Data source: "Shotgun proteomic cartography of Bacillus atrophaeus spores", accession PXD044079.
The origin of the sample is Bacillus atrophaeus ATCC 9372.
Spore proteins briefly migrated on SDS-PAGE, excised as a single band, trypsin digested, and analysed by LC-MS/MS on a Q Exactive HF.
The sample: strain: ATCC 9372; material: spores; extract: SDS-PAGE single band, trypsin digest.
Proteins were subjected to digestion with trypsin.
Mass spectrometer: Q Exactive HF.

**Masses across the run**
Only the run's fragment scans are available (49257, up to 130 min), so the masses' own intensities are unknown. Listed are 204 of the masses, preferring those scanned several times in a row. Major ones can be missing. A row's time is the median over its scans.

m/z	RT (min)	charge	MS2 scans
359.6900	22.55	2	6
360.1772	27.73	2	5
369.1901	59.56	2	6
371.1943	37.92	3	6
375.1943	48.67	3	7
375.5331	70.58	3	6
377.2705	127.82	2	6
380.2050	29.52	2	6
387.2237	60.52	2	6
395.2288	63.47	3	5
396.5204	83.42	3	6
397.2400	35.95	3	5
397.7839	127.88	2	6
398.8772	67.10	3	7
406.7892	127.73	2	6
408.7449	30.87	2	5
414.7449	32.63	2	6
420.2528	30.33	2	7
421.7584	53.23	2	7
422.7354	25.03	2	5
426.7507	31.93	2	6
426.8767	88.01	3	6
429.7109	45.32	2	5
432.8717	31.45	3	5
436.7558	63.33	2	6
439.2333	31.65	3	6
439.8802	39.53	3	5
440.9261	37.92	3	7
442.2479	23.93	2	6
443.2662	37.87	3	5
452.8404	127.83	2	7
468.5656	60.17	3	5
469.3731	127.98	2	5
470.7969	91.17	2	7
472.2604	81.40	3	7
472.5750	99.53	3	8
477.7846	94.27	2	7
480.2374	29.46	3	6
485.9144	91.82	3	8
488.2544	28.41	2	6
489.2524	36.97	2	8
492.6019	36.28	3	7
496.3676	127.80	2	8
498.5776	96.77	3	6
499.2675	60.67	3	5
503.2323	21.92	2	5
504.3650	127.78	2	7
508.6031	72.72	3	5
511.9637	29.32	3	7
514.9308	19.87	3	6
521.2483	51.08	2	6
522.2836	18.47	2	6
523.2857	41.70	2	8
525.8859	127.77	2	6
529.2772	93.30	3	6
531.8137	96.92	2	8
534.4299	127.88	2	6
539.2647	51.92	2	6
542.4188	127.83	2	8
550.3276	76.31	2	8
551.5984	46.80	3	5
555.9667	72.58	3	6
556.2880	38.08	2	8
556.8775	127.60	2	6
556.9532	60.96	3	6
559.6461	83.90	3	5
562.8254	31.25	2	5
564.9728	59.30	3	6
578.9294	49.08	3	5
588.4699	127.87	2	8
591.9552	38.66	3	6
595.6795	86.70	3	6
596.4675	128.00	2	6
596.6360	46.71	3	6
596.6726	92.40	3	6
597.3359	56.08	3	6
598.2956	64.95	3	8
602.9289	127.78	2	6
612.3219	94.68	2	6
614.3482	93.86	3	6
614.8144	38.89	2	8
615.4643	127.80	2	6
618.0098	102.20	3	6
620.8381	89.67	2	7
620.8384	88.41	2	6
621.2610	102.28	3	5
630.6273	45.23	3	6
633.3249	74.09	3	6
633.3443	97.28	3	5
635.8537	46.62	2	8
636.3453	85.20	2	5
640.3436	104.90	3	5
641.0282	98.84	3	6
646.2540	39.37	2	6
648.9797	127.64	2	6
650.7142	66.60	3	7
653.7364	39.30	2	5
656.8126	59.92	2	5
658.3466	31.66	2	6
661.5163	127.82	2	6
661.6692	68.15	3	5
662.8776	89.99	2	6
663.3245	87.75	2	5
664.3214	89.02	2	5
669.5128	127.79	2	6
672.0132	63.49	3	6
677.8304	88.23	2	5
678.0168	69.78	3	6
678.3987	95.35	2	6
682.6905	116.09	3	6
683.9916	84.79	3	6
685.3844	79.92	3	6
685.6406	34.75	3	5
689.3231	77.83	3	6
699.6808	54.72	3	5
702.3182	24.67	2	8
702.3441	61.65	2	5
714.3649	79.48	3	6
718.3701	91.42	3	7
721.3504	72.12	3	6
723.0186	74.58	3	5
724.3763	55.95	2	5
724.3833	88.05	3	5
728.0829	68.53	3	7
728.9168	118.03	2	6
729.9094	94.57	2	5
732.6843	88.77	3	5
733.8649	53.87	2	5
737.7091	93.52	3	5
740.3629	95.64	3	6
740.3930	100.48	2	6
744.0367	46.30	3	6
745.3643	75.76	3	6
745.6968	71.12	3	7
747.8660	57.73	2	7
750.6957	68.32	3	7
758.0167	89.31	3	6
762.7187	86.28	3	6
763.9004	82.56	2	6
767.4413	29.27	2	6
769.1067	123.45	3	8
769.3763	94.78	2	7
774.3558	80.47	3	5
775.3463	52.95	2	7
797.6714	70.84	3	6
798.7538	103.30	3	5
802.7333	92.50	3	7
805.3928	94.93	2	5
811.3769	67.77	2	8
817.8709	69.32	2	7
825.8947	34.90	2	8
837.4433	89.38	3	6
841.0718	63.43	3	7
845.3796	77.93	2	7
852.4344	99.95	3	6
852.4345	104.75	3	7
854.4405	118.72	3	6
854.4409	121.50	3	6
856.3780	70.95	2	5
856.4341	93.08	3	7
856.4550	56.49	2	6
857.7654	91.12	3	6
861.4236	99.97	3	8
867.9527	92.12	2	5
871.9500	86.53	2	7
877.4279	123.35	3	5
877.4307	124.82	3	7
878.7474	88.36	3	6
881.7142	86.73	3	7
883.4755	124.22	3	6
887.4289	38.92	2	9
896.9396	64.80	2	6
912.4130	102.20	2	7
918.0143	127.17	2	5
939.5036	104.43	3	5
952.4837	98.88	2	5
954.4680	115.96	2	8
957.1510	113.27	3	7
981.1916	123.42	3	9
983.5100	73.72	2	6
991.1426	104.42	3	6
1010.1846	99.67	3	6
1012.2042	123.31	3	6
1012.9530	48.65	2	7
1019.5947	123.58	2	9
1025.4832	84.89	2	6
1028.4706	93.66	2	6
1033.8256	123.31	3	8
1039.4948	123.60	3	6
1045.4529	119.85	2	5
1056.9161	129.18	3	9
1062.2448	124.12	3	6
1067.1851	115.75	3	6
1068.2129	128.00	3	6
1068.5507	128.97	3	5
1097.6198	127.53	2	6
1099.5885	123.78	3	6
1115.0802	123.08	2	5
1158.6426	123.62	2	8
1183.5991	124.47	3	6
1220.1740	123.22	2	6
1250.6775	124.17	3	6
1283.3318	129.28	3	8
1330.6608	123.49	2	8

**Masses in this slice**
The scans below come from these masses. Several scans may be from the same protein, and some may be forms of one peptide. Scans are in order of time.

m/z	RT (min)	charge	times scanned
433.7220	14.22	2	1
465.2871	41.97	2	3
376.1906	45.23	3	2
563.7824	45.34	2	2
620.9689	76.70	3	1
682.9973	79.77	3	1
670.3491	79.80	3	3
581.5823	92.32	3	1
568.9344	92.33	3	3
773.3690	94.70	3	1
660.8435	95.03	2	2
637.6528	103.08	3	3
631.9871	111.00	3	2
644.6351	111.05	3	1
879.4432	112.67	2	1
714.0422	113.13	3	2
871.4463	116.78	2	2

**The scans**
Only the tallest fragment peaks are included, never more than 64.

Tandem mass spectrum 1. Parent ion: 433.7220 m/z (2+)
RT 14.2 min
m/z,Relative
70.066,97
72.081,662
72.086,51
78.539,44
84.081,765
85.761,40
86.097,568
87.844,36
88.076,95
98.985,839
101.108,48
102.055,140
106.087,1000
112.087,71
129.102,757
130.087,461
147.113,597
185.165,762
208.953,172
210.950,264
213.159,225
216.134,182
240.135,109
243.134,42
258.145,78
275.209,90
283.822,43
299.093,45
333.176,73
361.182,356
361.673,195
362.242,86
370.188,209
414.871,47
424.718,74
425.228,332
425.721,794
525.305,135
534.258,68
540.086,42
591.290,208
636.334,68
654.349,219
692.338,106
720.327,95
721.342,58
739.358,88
Matches:
- RYDVGEK (prob. 70%)
Explained peaks: y1 = 147.11 | y3 = 333.18 | b4 = 534.26 | b5 = 591.29 | b6 = 720.33 | y1-H2O = 129.10 | y1-NH3 = 130.09 | y2-H2O = 258.15 | y6-H2O = 692.34 | precursor-H2O(2+) = 424.72 | V immonium = 72.08 | K-NH3 immonium = 84.08 | K immonium = 101.11 | E immonium = 102.06 | R-NH3 immonium = 112.09

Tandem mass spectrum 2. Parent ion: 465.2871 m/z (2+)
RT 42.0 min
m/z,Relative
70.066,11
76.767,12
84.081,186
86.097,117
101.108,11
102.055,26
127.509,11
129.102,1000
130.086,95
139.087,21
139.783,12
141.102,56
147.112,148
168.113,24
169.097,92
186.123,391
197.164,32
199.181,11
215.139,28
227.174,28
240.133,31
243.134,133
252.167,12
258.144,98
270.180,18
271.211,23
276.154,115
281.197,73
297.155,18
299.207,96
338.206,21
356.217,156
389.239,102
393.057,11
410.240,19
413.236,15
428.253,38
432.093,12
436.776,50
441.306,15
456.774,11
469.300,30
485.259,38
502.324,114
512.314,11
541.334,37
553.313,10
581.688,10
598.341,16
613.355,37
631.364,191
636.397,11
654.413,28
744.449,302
Matches:
- GKIELLEK (prob. 99%)
Explained peaks: y1 = 147.11 | y2 = 276.15 | y3 = 389.24 | y4 = 502.32 | y5 = 631.36 | y6 = 744.45 | y7(2+) = 436.78 | b2 = 186.12 | b3 = 299.21 | b4 = 428.25 | b5 = 541.33 | b6 = 654.41 | y1-H2O = 129.10 | y1-NH3 = 130.09 | y2-H2O = 258.14 | y5-H2O = 613.36 | b2-H2O = 168.11 | b2-NH3 = 169.10 | b3-H2O = 281.20 | b4-H2O = 410.24 | a3 = 271.21 | precursor-NH3(2+) = 456.77 | LL-CO internal = 199.18 | IE-CO internal = 215.14 | LL internal = 227.17 | IE internal = 243.13 | IEL-H2O internal = 338.21 | IEL internal = 356.22 | IELL internal = 469.30 | ELLE internal = 485.26 | K-NH3 immonium = 84.08 | L/I immonium = 86.10 | K immonium = 101.11 | E immonium = 102.06

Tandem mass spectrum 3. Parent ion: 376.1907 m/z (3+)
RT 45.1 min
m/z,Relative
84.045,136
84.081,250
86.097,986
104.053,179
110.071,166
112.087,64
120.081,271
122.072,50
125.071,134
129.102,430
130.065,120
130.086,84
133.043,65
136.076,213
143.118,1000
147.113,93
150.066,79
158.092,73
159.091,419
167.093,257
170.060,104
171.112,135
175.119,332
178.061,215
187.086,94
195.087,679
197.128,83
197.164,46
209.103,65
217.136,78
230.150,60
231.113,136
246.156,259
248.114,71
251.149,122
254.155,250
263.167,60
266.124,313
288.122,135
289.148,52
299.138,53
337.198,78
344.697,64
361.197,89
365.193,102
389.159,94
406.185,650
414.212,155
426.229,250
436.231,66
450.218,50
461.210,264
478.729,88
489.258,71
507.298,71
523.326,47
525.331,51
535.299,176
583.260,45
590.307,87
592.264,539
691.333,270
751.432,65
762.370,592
Matches:
- GLGHAVWC(cam)AR (prob. 99%)
Explained peaks: y1 = 175.12 | y2 = 246.16 | y3 = 406.19 | y4 = 592.26 | y5 = 691.33 | y6 = 762.37 | y7(2+) = 450.22 | y8(2+) = 478.73 | b2 = 171.11 | b4 = 365.19 | b5 = 436.23 | b6 = 535.30 | y1-NH3 = 158.09 | y3-NH3 = 389.16 | y4-NH3(2+) = 288.12 | a2 = 143.12 | a4 = 337.20 | GH-CO internal = 167.09 | GH internal = 195.09 | HA internal = 209.10 | GHA internal = 266.12 | L/I immonium = 86.10 | H immonium = 110.07 | R-NH3 immonium = 112.09 | C(cam) immonium = 133.04 | W immonium = 159.09

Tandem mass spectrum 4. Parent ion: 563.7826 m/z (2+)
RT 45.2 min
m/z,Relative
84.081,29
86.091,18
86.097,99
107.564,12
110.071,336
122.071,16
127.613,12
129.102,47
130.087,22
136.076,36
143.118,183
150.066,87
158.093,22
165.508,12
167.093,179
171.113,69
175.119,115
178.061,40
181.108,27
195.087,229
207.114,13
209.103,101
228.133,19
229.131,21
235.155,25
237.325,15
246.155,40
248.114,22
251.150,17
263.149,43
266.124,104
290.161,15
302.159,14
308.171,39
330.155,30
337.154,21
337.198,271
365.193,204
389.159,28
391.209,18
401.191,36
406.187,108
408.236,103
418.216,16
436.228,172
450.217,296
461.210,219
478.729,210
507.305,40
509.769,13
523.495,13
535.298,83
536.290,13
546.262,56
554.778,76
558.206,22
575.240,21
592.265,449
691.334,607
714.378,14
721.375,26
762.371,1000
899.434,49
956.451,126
Same neutral mass as scan 3, in a different charge state and at about the same time. The peaks in common include scan 3's y1, y2, y3, y4, y5, y6, y7(2+) and y8(2+).
Matches:
- GLGHAVWC(cam)AR (prob. 99%)
Explained peaks: y1 = 175.12 | y2 = 246.16 | y3 = 406.19 | y4 = 592.27 | y5 = 691.33 | y6 = 762.37 | y7 = 899.43 | y7(2+) = 450.22 | y8 = 956.45 | y8(2+) = 478.73 | b2 = 171.11 | b3 = 228.13 | b4 = 365.19 | b5 = 436.23 | b6 = 535.30 | b7 = 721.38 | y1-NH3 = 158.09 | y2-NH3 = 229.13 | y3-NH3 = 389.16 | y4-NH3 = 575.24 | b5-H2O = 418.22 | a2 = 143.12 | a4 = 337.20 | a5 = 408.24 | a6 = 507.31 | precursor-H2O(2+) = 554.78 | GH-CO internal = 167.09 | HA-CO internal = 181.11 | GH internal = 195.09 | HA internal = 209.10 | GHA internal = 266.12 | LGH internal = 308.17 | L/I immonium = 86.10 | H immonium = 110.07

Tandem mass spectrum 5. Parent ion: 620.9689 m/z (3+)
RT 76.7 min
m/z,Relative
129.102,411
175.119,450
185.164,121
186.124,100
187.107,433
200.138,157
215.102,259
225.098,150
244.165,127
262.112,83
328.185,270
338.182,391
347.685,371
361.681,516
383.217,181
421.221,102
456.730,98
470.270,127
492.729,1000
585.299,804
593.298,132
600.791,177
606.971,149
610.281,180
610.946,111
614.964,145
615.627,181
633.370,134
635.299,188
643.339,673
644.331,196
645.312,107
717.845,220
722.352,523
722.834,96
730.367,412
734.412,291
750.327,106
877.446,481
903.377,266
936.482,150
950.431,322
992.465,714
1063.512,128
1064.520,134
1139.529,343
Matches:
- RAIEDHFDFSPELER (prob. 99%)
Explained peaks: y1 = 175.12 | y5 = 643.34 | y6 = 730.37 | y7 = 877.45 | y8 = 992.47 | y9 = 1139.53 | b4 = 470.27 | b5 = 585.30 | b6 = 722.35 | b6(2+) = 361.68 | b8(2+) = 492.73 | b12(2+) = 722.83 | precursor-H2O(3+) = 614.96

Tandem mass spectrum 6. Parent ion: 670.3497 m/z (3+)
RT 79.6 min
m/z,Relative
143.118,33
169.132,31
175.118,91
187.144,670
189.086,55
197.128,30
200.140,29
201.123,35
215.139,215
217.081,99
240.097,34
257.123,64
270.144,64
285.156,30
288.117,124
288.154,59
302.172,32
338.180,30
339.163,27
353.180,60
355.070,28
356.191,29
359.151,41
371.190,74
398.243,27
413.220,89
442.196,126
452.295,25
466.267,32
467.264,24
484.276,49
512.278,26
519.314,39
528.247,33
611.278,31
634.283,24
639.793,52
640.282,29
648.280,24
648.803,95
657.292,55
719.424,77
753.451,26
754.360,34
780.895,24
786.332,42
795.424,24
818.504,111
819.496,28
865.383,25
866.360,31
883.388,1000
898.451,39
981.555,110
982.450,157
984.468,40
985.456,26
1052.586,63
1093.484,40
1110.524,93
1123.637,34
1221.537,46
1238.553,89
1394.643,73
Matches:
- TLSSIIGVQQVPEEDTHR (prob. 99%)
Explained peaks: y1 = 175.12 | y3 = 413.22 | y4 = 528.25 | y5 = 657.29 | y6 = 786.33 | y7 = 883.39 | y7(2+) = 442.20 | y8 = 982.45 | y9 = 1110.52 | y10 = 1238.55 | y12 = 1394.64 | y13(2+) = 754.36 | b2 = 215.14 | b3 = 302.17 | y7-H2O = 865.38 | y7-NH3 = 866.36 | y9-NH3 = 1093.48 | y10-NH3 = 1221.54 | y10-NH3(2+) = 611.28 | b2-H2O = 197.13 | b4-H2O = 371.19 | b5-H2O = 484.28 | b8-H2O = 753.45 | a2 = 187.14 | DT-CO internal = 189.09 | LS internal = 201.12 | DT internal = 217.08 | QQ internal = 257.12 | LSS-H2O internal = 270.14 | GVQ internal = 285.16 | LSS internal = 288.15 | VQQ internal = 356.19

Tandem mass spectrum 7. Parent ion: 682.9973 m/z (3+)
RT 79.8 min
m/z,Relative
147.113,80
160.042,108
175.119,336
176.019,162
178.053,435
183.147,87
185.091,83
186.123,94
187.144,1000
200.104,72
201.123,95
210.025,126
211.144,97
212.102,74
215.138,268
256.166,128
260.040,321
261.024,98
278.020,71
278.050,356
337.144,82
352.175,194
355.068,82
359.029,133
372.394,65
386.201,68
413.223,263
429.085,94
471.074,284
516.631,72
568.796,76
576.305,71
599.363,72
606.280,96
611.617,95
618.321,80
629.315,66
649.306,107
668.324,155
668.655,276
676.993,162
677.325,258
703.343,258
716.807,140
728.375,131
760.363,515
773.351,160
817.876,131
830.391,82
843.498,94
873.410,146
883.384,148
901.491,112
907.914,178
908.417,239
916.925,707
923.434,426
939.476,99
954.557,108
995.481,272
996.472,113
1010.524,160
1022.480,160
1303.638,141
Matches:
- TLSSIIGVQQVPEEDTHR, carrying a calcium ion in place of two protons (+37.947 Da) at an undetermined site (prob. 40%)
Explained peaks: y1 = 175.12 | y3 = 413.22 | y12(2+) = 716.81 | y13(2+) = 773.35 | y15(2+) = 873.41 | y16(2+) = 916.93 | y16(3+) = 611.62 | b2 = 215.14 | y16-H2O(2+) = 907.91 | y16-NH3(2+) = 908.42 | a2 = 187.14 | precursor-H2O(3+) = 676.99 | precursor-NH3(3+) = 677.33

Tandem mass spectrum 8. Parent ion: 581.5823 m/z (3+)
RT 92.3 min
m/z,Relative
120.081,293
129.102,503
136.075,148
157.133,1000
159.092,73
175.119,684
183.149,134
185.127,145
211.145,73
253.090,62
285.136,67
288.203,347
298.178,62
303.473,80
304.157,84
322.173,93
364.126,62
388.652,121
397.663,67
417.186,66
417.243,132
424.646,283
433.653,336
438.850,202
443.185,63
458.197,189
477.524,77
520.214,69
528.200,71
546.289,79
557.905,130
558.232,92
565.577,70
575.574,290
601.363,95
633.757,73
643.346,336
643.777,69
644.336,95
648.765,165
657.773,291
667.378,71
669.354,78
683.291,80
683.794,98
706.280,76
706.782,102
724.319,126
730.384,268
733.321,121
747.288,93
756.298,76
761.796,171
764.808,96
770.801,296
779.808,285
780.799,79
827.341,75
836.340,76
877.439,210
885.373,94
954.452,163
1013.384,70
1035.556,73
Compared with scan 5, the neutral mass is about 118.16 Da lighter. Shared peaks include scan 5's y1, y5, y6 and y7. Moved by the same mass, divided by the ion's charge: that scan's b8(2+) to 433.65 (b7(2+) here).
Matches:
- AIEDHFDFSPELER, carrying a calcium ion in place of two protons (+37.947 Da) at an undetermined site (prob. 90%)
Explained peaks: y1 = 175.12 | y2 = 304.16 | y3 = 417.24 | y4 = 546.29 | y5 = 643.35 | y5(2+) = 322.17 | y6 = 730.38 | y7 = 877.44 | y10(2+) = 657.77 | y12(2+) = 779.81 | y13(2+) = 836.34 | y13(3+) = 557.91 | b2 = 185.13 | b7(2+) = 433.65 | b8 = 1013.38 | y10-H2O(2+) = 648.77 | y11-H2O(2+) = 706.28 | y11-NH3(2+) = 706.78 | y12-H2O(2+) = 770.80 | y13-H2O(2+) = 827.34 | b7-H2O(2+) = 424.65 | a2 = 157.13 | precursor-H2O(3+) = 575.57 | HF internal = 285.14 | F immonium = 120.08

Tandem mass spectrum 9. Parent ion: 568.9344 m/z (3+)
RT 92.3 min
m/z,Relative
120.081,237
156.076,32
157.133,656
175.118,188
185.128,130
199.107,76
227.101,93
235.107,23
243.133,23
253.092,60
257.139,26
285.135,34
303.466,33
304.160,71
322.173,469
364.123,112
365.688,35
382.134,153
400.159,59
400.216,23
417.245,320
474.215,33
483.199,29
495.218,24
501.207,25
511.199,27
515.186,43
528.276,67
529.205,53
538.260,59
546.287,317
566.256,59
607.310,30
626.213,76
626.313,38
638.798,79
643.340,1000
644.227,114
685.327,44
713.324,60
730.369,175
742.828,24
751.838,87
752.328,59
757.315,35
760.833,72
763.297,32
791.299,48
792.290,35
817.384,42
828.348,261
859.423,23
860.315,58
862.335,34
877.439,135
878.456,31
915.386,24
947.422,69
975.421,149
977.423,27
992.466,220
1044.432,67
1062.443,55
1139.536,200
Against scan 8, the neutral mass is about 37.94 Da lighter. The peaks in common include scan 8's y1, y2, y3, y4, y5, y5(2+), y6 and y7. Shifted by that mass, divided by the ion's charge: that scan's b8 to 975.42, y10(2+) to 638.80, y12(2+) to 760.83, y13(2+) to 817.38.
Matches:
- AIEDHFDFSPELER (prob. 99%)
Explained peaks: y1 = 175.12 | y2 = 304.16 | y3 = 417.25 | y4 = 546.29 | y5 = 643.34 | y5(2+) = 322.17 | y6 = 730.37 | y6(2+) = 365.69 | y7 = 877.44 | y8 = 992.47 | y9 = 1139.54 | y10(2+) = 638.80 | y12(2+) = 760.83 | y13(2+) = 817.38 | b2 = 185.13 | b5 = 566.26 | b6 = 713.32 | b7 = 828.35 | b8 = 975.42 | b9 = 1062.44 | y3-NH3 = 400.22 | y4-H2O = 528.28 | y5-NH3 = 626.31 | y7-H2O = 859.42 | y12-NH3(2+) = 752.33 | b9-H2O = 1044.43 | a2 = 157.13 | a5 = 538.26 | a6 = 685.33 | a8 = 947.42 | PE-CO internal = 199.11 | PE internal = 227.10 | FS internal = 235.11 | IE internal = 243.13 | DH internal = 253.09 | HF-CO internal = 257.14 | HF internal = 285.14 | EDH-H2O internal = 364.12 | EDH internal = 382.13 | DHF internal = 400.16 | IEDH internal = 495.22 | DHFD internal = 515.19 | EDHF internal = 529.21 | F immonium = 120.08

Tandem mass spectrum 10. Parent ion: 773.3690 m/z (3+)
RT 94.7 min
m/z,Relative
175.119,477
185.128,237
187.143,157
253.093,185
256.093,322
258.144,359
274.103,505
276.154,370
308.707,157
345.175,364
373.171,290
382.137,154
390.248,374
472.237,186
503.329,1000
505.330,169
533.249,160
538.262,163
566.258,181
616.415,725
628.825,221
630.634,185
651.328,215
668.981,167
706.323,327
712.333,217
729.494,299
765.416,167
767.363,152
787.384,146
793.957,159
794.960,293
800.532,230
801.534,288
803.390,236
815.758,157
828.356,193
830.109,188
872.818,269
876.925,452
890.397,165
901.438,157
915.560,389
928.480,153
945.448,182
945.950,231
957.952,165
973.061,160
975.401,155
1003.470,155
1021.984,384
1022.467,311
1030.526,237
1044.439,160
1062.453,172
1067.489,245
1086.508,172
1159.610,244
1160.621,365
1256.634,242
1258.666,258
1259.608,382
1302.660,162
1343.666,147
Compared with scan 9, this peptide measures about 613.30 Da heavier. The peaks in common include that scan's b2, b5, b7 and b9. Shifted by that mass, divided by the ion's charge: scan 9's y4 to 1159.61 (y9 here), y5 to 1256.63 (y10 here), y5(2+) to 628.83 (y10(2+) here), y6 to 1343.67 (y11 here), y10(2+) to 945.45 (y15(2+) here).
Matches:
- AIEDHFDFSPELERNLEEK (prob. 99%)
Explained peaks: y2 = 276.15 | y9 = 1159.61 | y10 = 1256.63 | y10(2+) = 628.83 | y11 = 1343.67 | y13(2+) = 803.39 | y14(2+) = 876.93 | y15(2+) = 945.45 | y16(3+) = 668.98 | y17(2+) = 1067.49 | b2 = 185.13 | b5 = 566.26 | b7 = 828.36 | b9 = 1062.45 | b17(2+) = 1021.98 | b18(2+) = 1086.51 | y2-H2O = 258.14 | b9-H2O = 1044.44 | a5 = 538.26 | precursor-H2O(3+) = 767.36 | EDH internal = 382.14 | y15(2+) iso1 = 945.95

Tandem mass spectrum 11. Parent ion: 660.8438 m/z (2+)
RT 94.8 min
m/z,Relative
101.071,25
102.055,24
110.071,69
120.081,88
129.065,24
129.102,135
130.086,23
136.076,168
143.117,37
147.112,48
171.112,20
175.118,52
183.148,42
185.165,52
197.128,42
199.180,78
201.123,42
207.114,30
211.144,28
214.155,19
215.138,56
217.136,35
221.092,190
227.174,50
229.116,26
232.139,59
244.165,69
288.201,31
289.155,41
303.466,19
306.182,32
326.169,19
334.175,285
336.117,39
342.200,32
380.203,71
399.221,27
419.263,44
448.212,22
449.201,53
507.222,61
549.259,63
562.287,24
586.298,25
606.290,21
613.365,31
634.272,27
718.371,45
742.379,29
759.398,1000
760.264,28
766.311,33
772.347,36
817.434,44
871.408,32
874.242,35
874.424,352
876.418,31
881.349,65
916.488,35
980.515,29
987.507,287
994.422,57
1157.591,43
Matches:
- YGIIDPLTSEGR (prob. 99%)
Explained peaks: y1 = 175.12 | y2 = 232.14 | y4 = 448.21 | y5 = 549.26 | y7 = 759.40 | y7(2+) = 380.20 | y8 = 874.42 | y9 = 987.51 | b2 = 221.09 | b3 = 334.18 | b5 = 562.29 | y7-NH3 = 742.38 | a3 = 306.18 | GI-CO internal = 143.12 | GI internal = 171.11 | PL-CO internal = 183.15 | LT-H2O internal = 197.13 | II-CO internal = 199.18 | ID-CO internal = 201.12 | PL internal = 211.14 | LT internal = 215.14 | II internal = 227.17 | ID internal = 229.12 | IDP internal = 326.17 | IID internal = 342.20 | GIID internal = 399.22 | E immonium = 102.06 | Y immonium = 136.08

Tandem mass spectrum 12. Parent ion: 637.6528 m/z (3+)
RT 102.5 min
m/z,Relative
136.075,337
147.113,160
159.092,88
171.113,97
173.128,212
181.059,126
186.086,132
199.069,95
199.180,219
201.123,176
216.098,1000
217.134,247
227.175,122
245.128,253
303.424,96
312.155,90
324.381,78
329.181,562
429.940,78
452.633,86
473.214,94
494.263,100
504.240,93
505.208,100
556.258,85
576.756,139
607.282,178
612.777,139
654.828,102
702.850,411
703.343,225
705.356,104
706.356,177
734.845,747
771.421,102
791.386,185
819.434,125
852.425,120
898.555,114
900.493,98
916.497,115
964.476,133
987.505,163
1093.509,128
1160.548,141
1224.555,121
Matches:
- SQLIPFMEELM(ox)NKGEK picked at isotope +1 (prob. 60%)
- SQLIPFM(ox)EELMNKGEK picked at isotope +1 (prob. 30%)
Explained peaks under the best match: y1 = 147.11 | y8 = 964.48 | y9 = 1093.51 | y10 = 1224.56 | y10(2+) = 612.78 | y12(2+) = 734.85 | y13(2+) = 791.39 | b2 = 216.10 | b3 = 329.18 | b2-NH3 = 199.07 | b3-NH3 = 312.16 | PFME internal = 505.21

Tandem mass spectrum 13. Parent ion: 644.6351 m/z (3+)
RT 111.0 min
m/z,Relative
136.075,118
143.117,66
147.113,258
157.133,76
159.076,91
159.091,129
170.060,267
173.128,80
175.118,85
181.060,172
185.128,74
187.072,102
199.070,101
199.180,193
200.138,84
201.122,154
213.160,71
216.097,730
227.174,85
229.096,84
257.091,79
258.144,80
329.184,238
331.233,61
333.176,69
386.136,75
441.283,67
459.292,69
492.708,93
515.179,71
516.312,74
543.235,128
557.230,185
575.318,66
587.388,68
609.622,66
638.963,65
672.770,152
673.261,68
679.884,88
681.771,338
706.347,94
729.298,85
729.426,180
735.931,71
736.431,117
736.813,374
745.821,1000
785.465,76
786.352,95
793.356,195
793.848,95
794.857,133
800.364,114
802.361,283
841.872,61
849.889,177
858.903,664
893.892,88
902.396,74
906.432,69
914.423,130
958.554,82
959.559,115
Matches:
- SQLIPFMEELMNKGEK with a calcium ion in place of two protons (+37.947 Da); the site is not settled (prob. 40%)
Explained peaks: y1 = 147.11 | y3 = 333.18 | y5 = 575.32 | y12(2+) = 745.82 | y13(2+) = 802.36 | y14(2+) = 858.90 | b2 = 216.10 | b3 = 329.18 | b13(2+) = 800.36 | y2-H2O = 258.14 | y12-H2O(2+) = 736.81 | y13-H2O(2+) = 793.36 | y13-NH3(2+) = 793.85 | y15-NH3(2+) = 914.42 | b2-NH3 = 199.07 | precursor-NH3(3+) = 638.96 | GE-CO internal = 159.08 | GE internal = 187.07 | LI-CO internal = 199.18 | LI internal = 227.17

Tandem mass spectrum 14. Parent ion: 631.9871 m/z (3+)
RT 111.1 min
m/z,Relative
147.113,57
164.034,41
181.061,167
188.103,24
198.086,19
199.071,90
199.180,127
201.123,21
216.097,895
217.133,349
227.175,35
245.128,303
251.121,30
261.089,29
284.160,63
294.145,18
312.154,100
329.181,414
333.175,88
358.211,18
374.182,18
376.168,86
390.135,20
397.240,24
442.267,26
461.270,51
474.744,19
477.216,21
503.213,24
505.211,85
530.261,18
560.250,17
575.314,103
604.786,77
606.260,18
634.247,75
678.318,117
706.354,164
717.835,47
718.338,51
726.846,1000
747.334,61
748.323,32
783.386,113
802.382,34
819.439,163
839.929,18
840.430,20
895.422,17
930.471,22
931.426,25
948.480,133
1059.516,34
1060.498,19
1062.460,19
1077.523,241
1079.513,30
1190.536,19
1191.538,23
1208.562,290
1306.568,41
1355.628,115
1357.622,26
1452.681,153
Matches:
- SQLIPFMEELMNKGEK (prob. 99%)
Explained peaks: y1 = 147.11 | y3 = 333.18 | y4 = 461.27 | y5 = 575.31 | y6 = 706.35 | y7 = 819.44 | y8 = 948.48 | y8(2+) = 474.74 | y9 = 1077.52 | y10 = 1208.56 | y10(2+) = 604.79 | y11 = 1355.63 | y11(2+) = 678.32 | y12 = 1452.68 | y12(2+) = 726.85 | y13(2+) = 783.39 | y14(2+) = 839.93 | b2 = 216.10 | b3 = 329.18 | b4 = 442.27 | y8-H2O = 930.47 | y9-H2O = 1059.52 | y9-NH3 = 1060.50 | y9-H2O(2+) = 530.26 | y10-NH3 = 1191.54 | y12-H2O(2+) = 717.84 | y12-NH3(2+) = 718.34 | b2-H2O = 198.09 | b2-NH3 = 199.07 | b3-NH3 = 312.15 | a2 = 188.10 | LI-CO internal = 199.18 | PF-CO internal = 217.13 | LI internal = 227.18 | PF internal = 245.13 | ME internal = 261.09 | IPF internal = 358.21 | PFM internal = 376.17 | MEE internal = 390.14 | MEEL internal = 503.21 | PFME internal = 505.21 | PFMEEL internal = 747.33 | y14(2+) iso1 = 840.43

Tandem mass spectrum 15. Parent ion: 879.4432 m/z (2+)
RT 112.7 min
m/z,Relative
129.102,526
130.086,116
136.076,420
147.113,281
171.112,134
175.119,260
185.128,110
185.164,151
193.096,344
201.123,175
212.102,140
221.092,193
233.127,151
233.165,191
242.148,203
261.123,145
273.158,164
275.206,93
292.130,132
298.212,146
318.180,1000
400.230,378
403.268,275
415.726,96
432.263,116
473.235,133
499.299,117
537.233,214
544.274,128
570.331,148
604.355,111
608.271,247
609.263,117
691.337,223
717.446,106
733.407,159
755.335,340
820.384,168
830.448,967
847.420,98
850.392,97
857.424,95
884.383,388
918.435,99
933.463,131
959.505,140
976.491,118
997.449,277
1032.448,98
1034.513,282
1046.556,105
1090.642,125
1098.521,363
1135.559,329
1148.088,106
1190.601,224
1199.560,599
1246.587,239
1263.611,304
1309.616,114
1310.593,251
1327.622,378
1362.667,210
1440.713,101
Matches:
- LGFIQTTLEFAM(ox)QDK (prob. 99%)
Explained peaks: y1 = 147.11 | y4 = 537.23 | y5 = 608.27 | y6 = 755.34 | y7 = 884.38 | y9 = 1098.52 | y10 = 1199.56 | y11 = 1327.62 | y12 = 1440.71 | b2 = 171.11 | b3 = 318.18 | y1-H2O = 129.10 | y1-NH3 = 130.09 | y4-CH4SO = 473.24 | y5-CH4SO = 544.27 | y6-CH4SO = 691.34 | y7-CH4SO = 820.38 | y8-CH4SO = 933.46 | y9-CH4SO = 1034.51 | y10-CH4SO = 1135.56 | y11-CH4SO = 1263.61 | y11-H2O = 1309.62 | y11-NH3 = 1310.59

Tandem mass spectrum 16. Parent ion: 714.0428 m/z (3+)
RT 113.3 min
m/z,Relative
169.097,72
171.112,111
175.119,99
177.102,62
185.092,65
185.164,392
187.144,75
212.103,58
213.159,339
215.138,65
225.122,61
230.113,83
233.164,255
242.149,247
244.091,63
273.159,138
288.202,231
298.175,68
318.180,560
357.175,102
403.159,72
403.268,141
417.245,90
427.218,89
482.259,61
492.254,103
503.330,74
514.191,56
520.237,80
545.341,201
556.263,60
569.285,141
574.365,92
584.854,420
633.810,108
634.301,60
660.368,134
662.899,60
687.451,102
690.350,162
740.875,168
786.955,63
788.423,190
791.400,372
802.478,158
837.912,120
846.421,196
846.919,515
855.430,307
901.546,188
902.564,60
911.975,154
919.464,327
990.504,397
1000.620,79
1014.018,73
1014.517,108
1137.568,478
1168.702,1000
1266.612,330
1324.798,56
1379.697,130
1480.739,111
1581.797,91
Relative to scan 15, this peptide measures about 382.23 Da heavier. Recurring here: scan 15's b2 and b3. Shifted by that mass: that scan's y4 to 919.46 (y7 here), y5 to 990.50 (y8 here), y6 to 1137.57 (y9 here), y7 to 1266.61 (y10 here), y10 to 1581.80 (y13 here).
Matches:
- LGFIQTTLEFAMQDKELR (prob. 99%)
Explained peaks: y1 = 175.12 | y2 = 288.20 | y3 = 417.25 | y4 = 545.34 | y6 = 788.42 | y7 = 919.46 | y8 = 990.50 | y9 = 1137.57 | y9(2+) = 569.29 | y10 = 1266.61 | y10(2+) = 633.81 | y11 = 1379.70 | y11(2+) = 690.35 | y12(2+) = 740.88 | y13 = 1581.80 | y13(2+) = 791.40 | y14(2+) = 855.43 | y15(2+) = 911.98 | y17(2+) = 1014.02 | b2 = 171.11 | b3 = 318.18 | b6 = 660.37 | b13 = 1480.74 | y14-H2O(2+) = 846.42 | y14-NH3(2+) = 846.92 | TL-CO internal = 187.14 | QT-H2O internal = 212.10 | TL internal = 215.14 | QT internal = 230.11 | IQ internal = 242.15 | QD internal = 244.09 | y17(2+) iso1 = 1014.52

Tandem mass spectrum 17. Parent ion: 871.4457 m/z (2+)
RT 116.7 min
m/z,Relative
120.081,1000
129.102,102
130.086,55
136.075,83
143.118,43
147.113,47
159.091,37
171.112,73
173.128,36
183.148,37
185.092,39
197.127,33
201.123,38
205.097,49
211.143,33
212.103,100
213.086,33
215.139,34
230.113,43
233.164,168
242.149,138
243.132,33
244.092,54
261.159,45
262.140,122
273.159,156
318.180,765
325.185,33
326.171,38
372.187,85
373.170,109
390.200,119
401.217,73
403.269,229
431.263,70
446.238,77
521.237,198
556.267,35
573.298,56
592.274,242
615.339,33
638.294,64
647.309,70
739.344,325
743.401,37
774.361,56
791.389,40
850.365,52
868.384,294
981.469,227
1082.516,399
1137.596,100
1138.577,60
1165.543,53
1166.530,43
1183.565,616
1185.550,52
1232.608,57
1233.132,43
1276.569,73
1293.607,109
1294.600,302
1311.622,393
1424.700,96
Compared with scan 15, the neutral mass is about 16.00 Da lighter. Shared peaks include that scan's b2, b3 and y1. Shifted by that mass: scan 15's y4 to 521.24, y5 to 592.27, y6 to 739.34, y7 to 868.38, y9 to 1082.52.
Matches:
- LGFIQTTLEFAMQDK (prob. 99%)
Explained peaks: y1 = 147.11 | y2 = 262.14 | y3 = 390.20 | y4 = 521.24 | y5 = 592.27 | y6 = 739.34 | y7 = 868.38 | y8 = 981.47 | y9 = 1082.52 | y10 = 1183.57 | y11 = 1311.62 | y12 = 1424.70 | b2 = 171.11 | b3 = 318.18 | b4 = 431.26 | y1-H2O = 129.10 | y1-NH3 = 130.09 | y3-H2O = 372.19 | y3-NH3 = 373.17 | y10-H2O = 1165.54 | y10-NH3 = 1166.53 | y11-H2O = 1293.61 | y11-NH3 = 1294.60 | y11-H2O(2+) = 647.31 | b7-H2O = 743.40 | a2 = 143.12 | a4 = 403.27 | TL-H2O internal = 197.13 | GF internal = 205.10 | QT-H2O internal = 212.10 | TL internal = 215.14 | QT internal = 230.11 | FI-CO internal = 233.16 | IQ internal = 242.15 | LE internal = 243.13 | QD internal = 244.09 | FI internal = 261.16 | GFIQ internal = 446.24 | F immonium = 120.08

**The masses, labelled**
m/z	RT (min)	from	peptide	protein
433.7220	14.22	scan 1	RYDVGEK (uncertain)	UTP--glucose-1-phosphate uridylyltransferase (A0ABM5M1Q4), if the peptide is right
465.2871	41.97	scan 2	GKIELLEK	UTP--glucose-1-phosphate uridylyltransferase (A0ABM5M1Q4)
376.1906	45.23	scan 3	GLGHAVWC(cam)AR	UTP--glucose-1-phosphate uridylyltransferase (A0ABM5M1Q4)
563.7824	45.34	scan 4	GLGHAVWC(cam)AR	UTP--glucose-1-phosphate uridylyltransferase (A0ABM5M1Q4)
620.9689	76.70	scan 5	RAIEDHFDFSPELER	UTP--glucose-1-phosphate uridylyltransferase (A0ABM5M1Q4)
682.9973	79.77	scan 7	TLSSIIGVQQVPEEDTHR + a calcium ion in place of two protons (+37.947 Da) (site open) (only a guess)	UTP--glucose-1-phosphate uridylyltransferase (A0ABM5M1Q4), if the peptide is right
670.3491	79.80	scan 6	TLSSIIGVQQVPEEDTHR	UTP--glucose-1-phosphate uridylyltransferase (A0ABM5M1Q4)
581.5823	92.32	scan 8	AIEDHFDFSPELER, carrying a calcium ion in place of two protons (+37.947 Da) at an undetermined site	UTP--glucose-1-phosphate uridylyltransferase (A0ABM5M1Q4)
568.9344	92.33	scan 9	AIEDHFDFSPELER	UTP--glucose-1-phosphate uridylyltransferase (A0ABM5M1Q4)
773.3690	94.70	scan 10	AIEDHFDFSPELERNLEEK	UTP--glucose-1-phosphate uridylyltransferase (A0ABM5M1Q4)
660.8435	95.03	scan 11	YGIIDPLTSEGR	UTP--glucose-1-phosphate uridylyltransferase (A0ABM5M1Q4)
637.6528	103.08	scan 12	SQLIPFMEELM(ox)NKGEK picked at isotope +1 (site uncertain)	UTP--glucose-1-phosphate uridylyltransferase (A0ABM5M1Q4)
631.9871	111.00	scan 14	SQLIPFMEELMNKGEK	UTP--glucose-1-phosphate uridylyltransferase (A0ABM5M1Q4)
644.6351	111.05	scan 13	SQLIPFMEELMNKGEK + a calcium ion in place of two protons (+37.947 Da) (site open) (only a guess)	UTP--glucose-1-phosphate uridylyltransferase (A0ABM5M1Q4), if the peptide is right
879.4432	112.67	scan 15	LGFIQTTLEFAM(ox)QDK	UTP--glucose-1-phosphate uridylyltransferase (A0ABM5M1Q4)
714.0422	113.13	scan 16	LGFIQTTLEFAMQDKELR	UTP--glucose-1-phosphate uridylyltransferase (A0ABM5M1Q4)
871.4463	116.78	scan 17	LGFIQTTLEFAMQDK	UTP--glucose-1-phosphate uridylyltransferase (A0ABM5M1Q4)

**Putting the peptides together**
- Scans 2, 3, 4, 5, 6, 8, 9, 10, 11, 12, 14, 15, 16 and 17: 10 peptides of UTP--glucose-1-phosphate uridylyltransferase (BATR1942_15735, A0ABM5M1Q4). These scans cover residues 62-89, 109-118, 152-181 and 259-292 of its 292 residues. Scans 1, 7 and 13 may belong here too.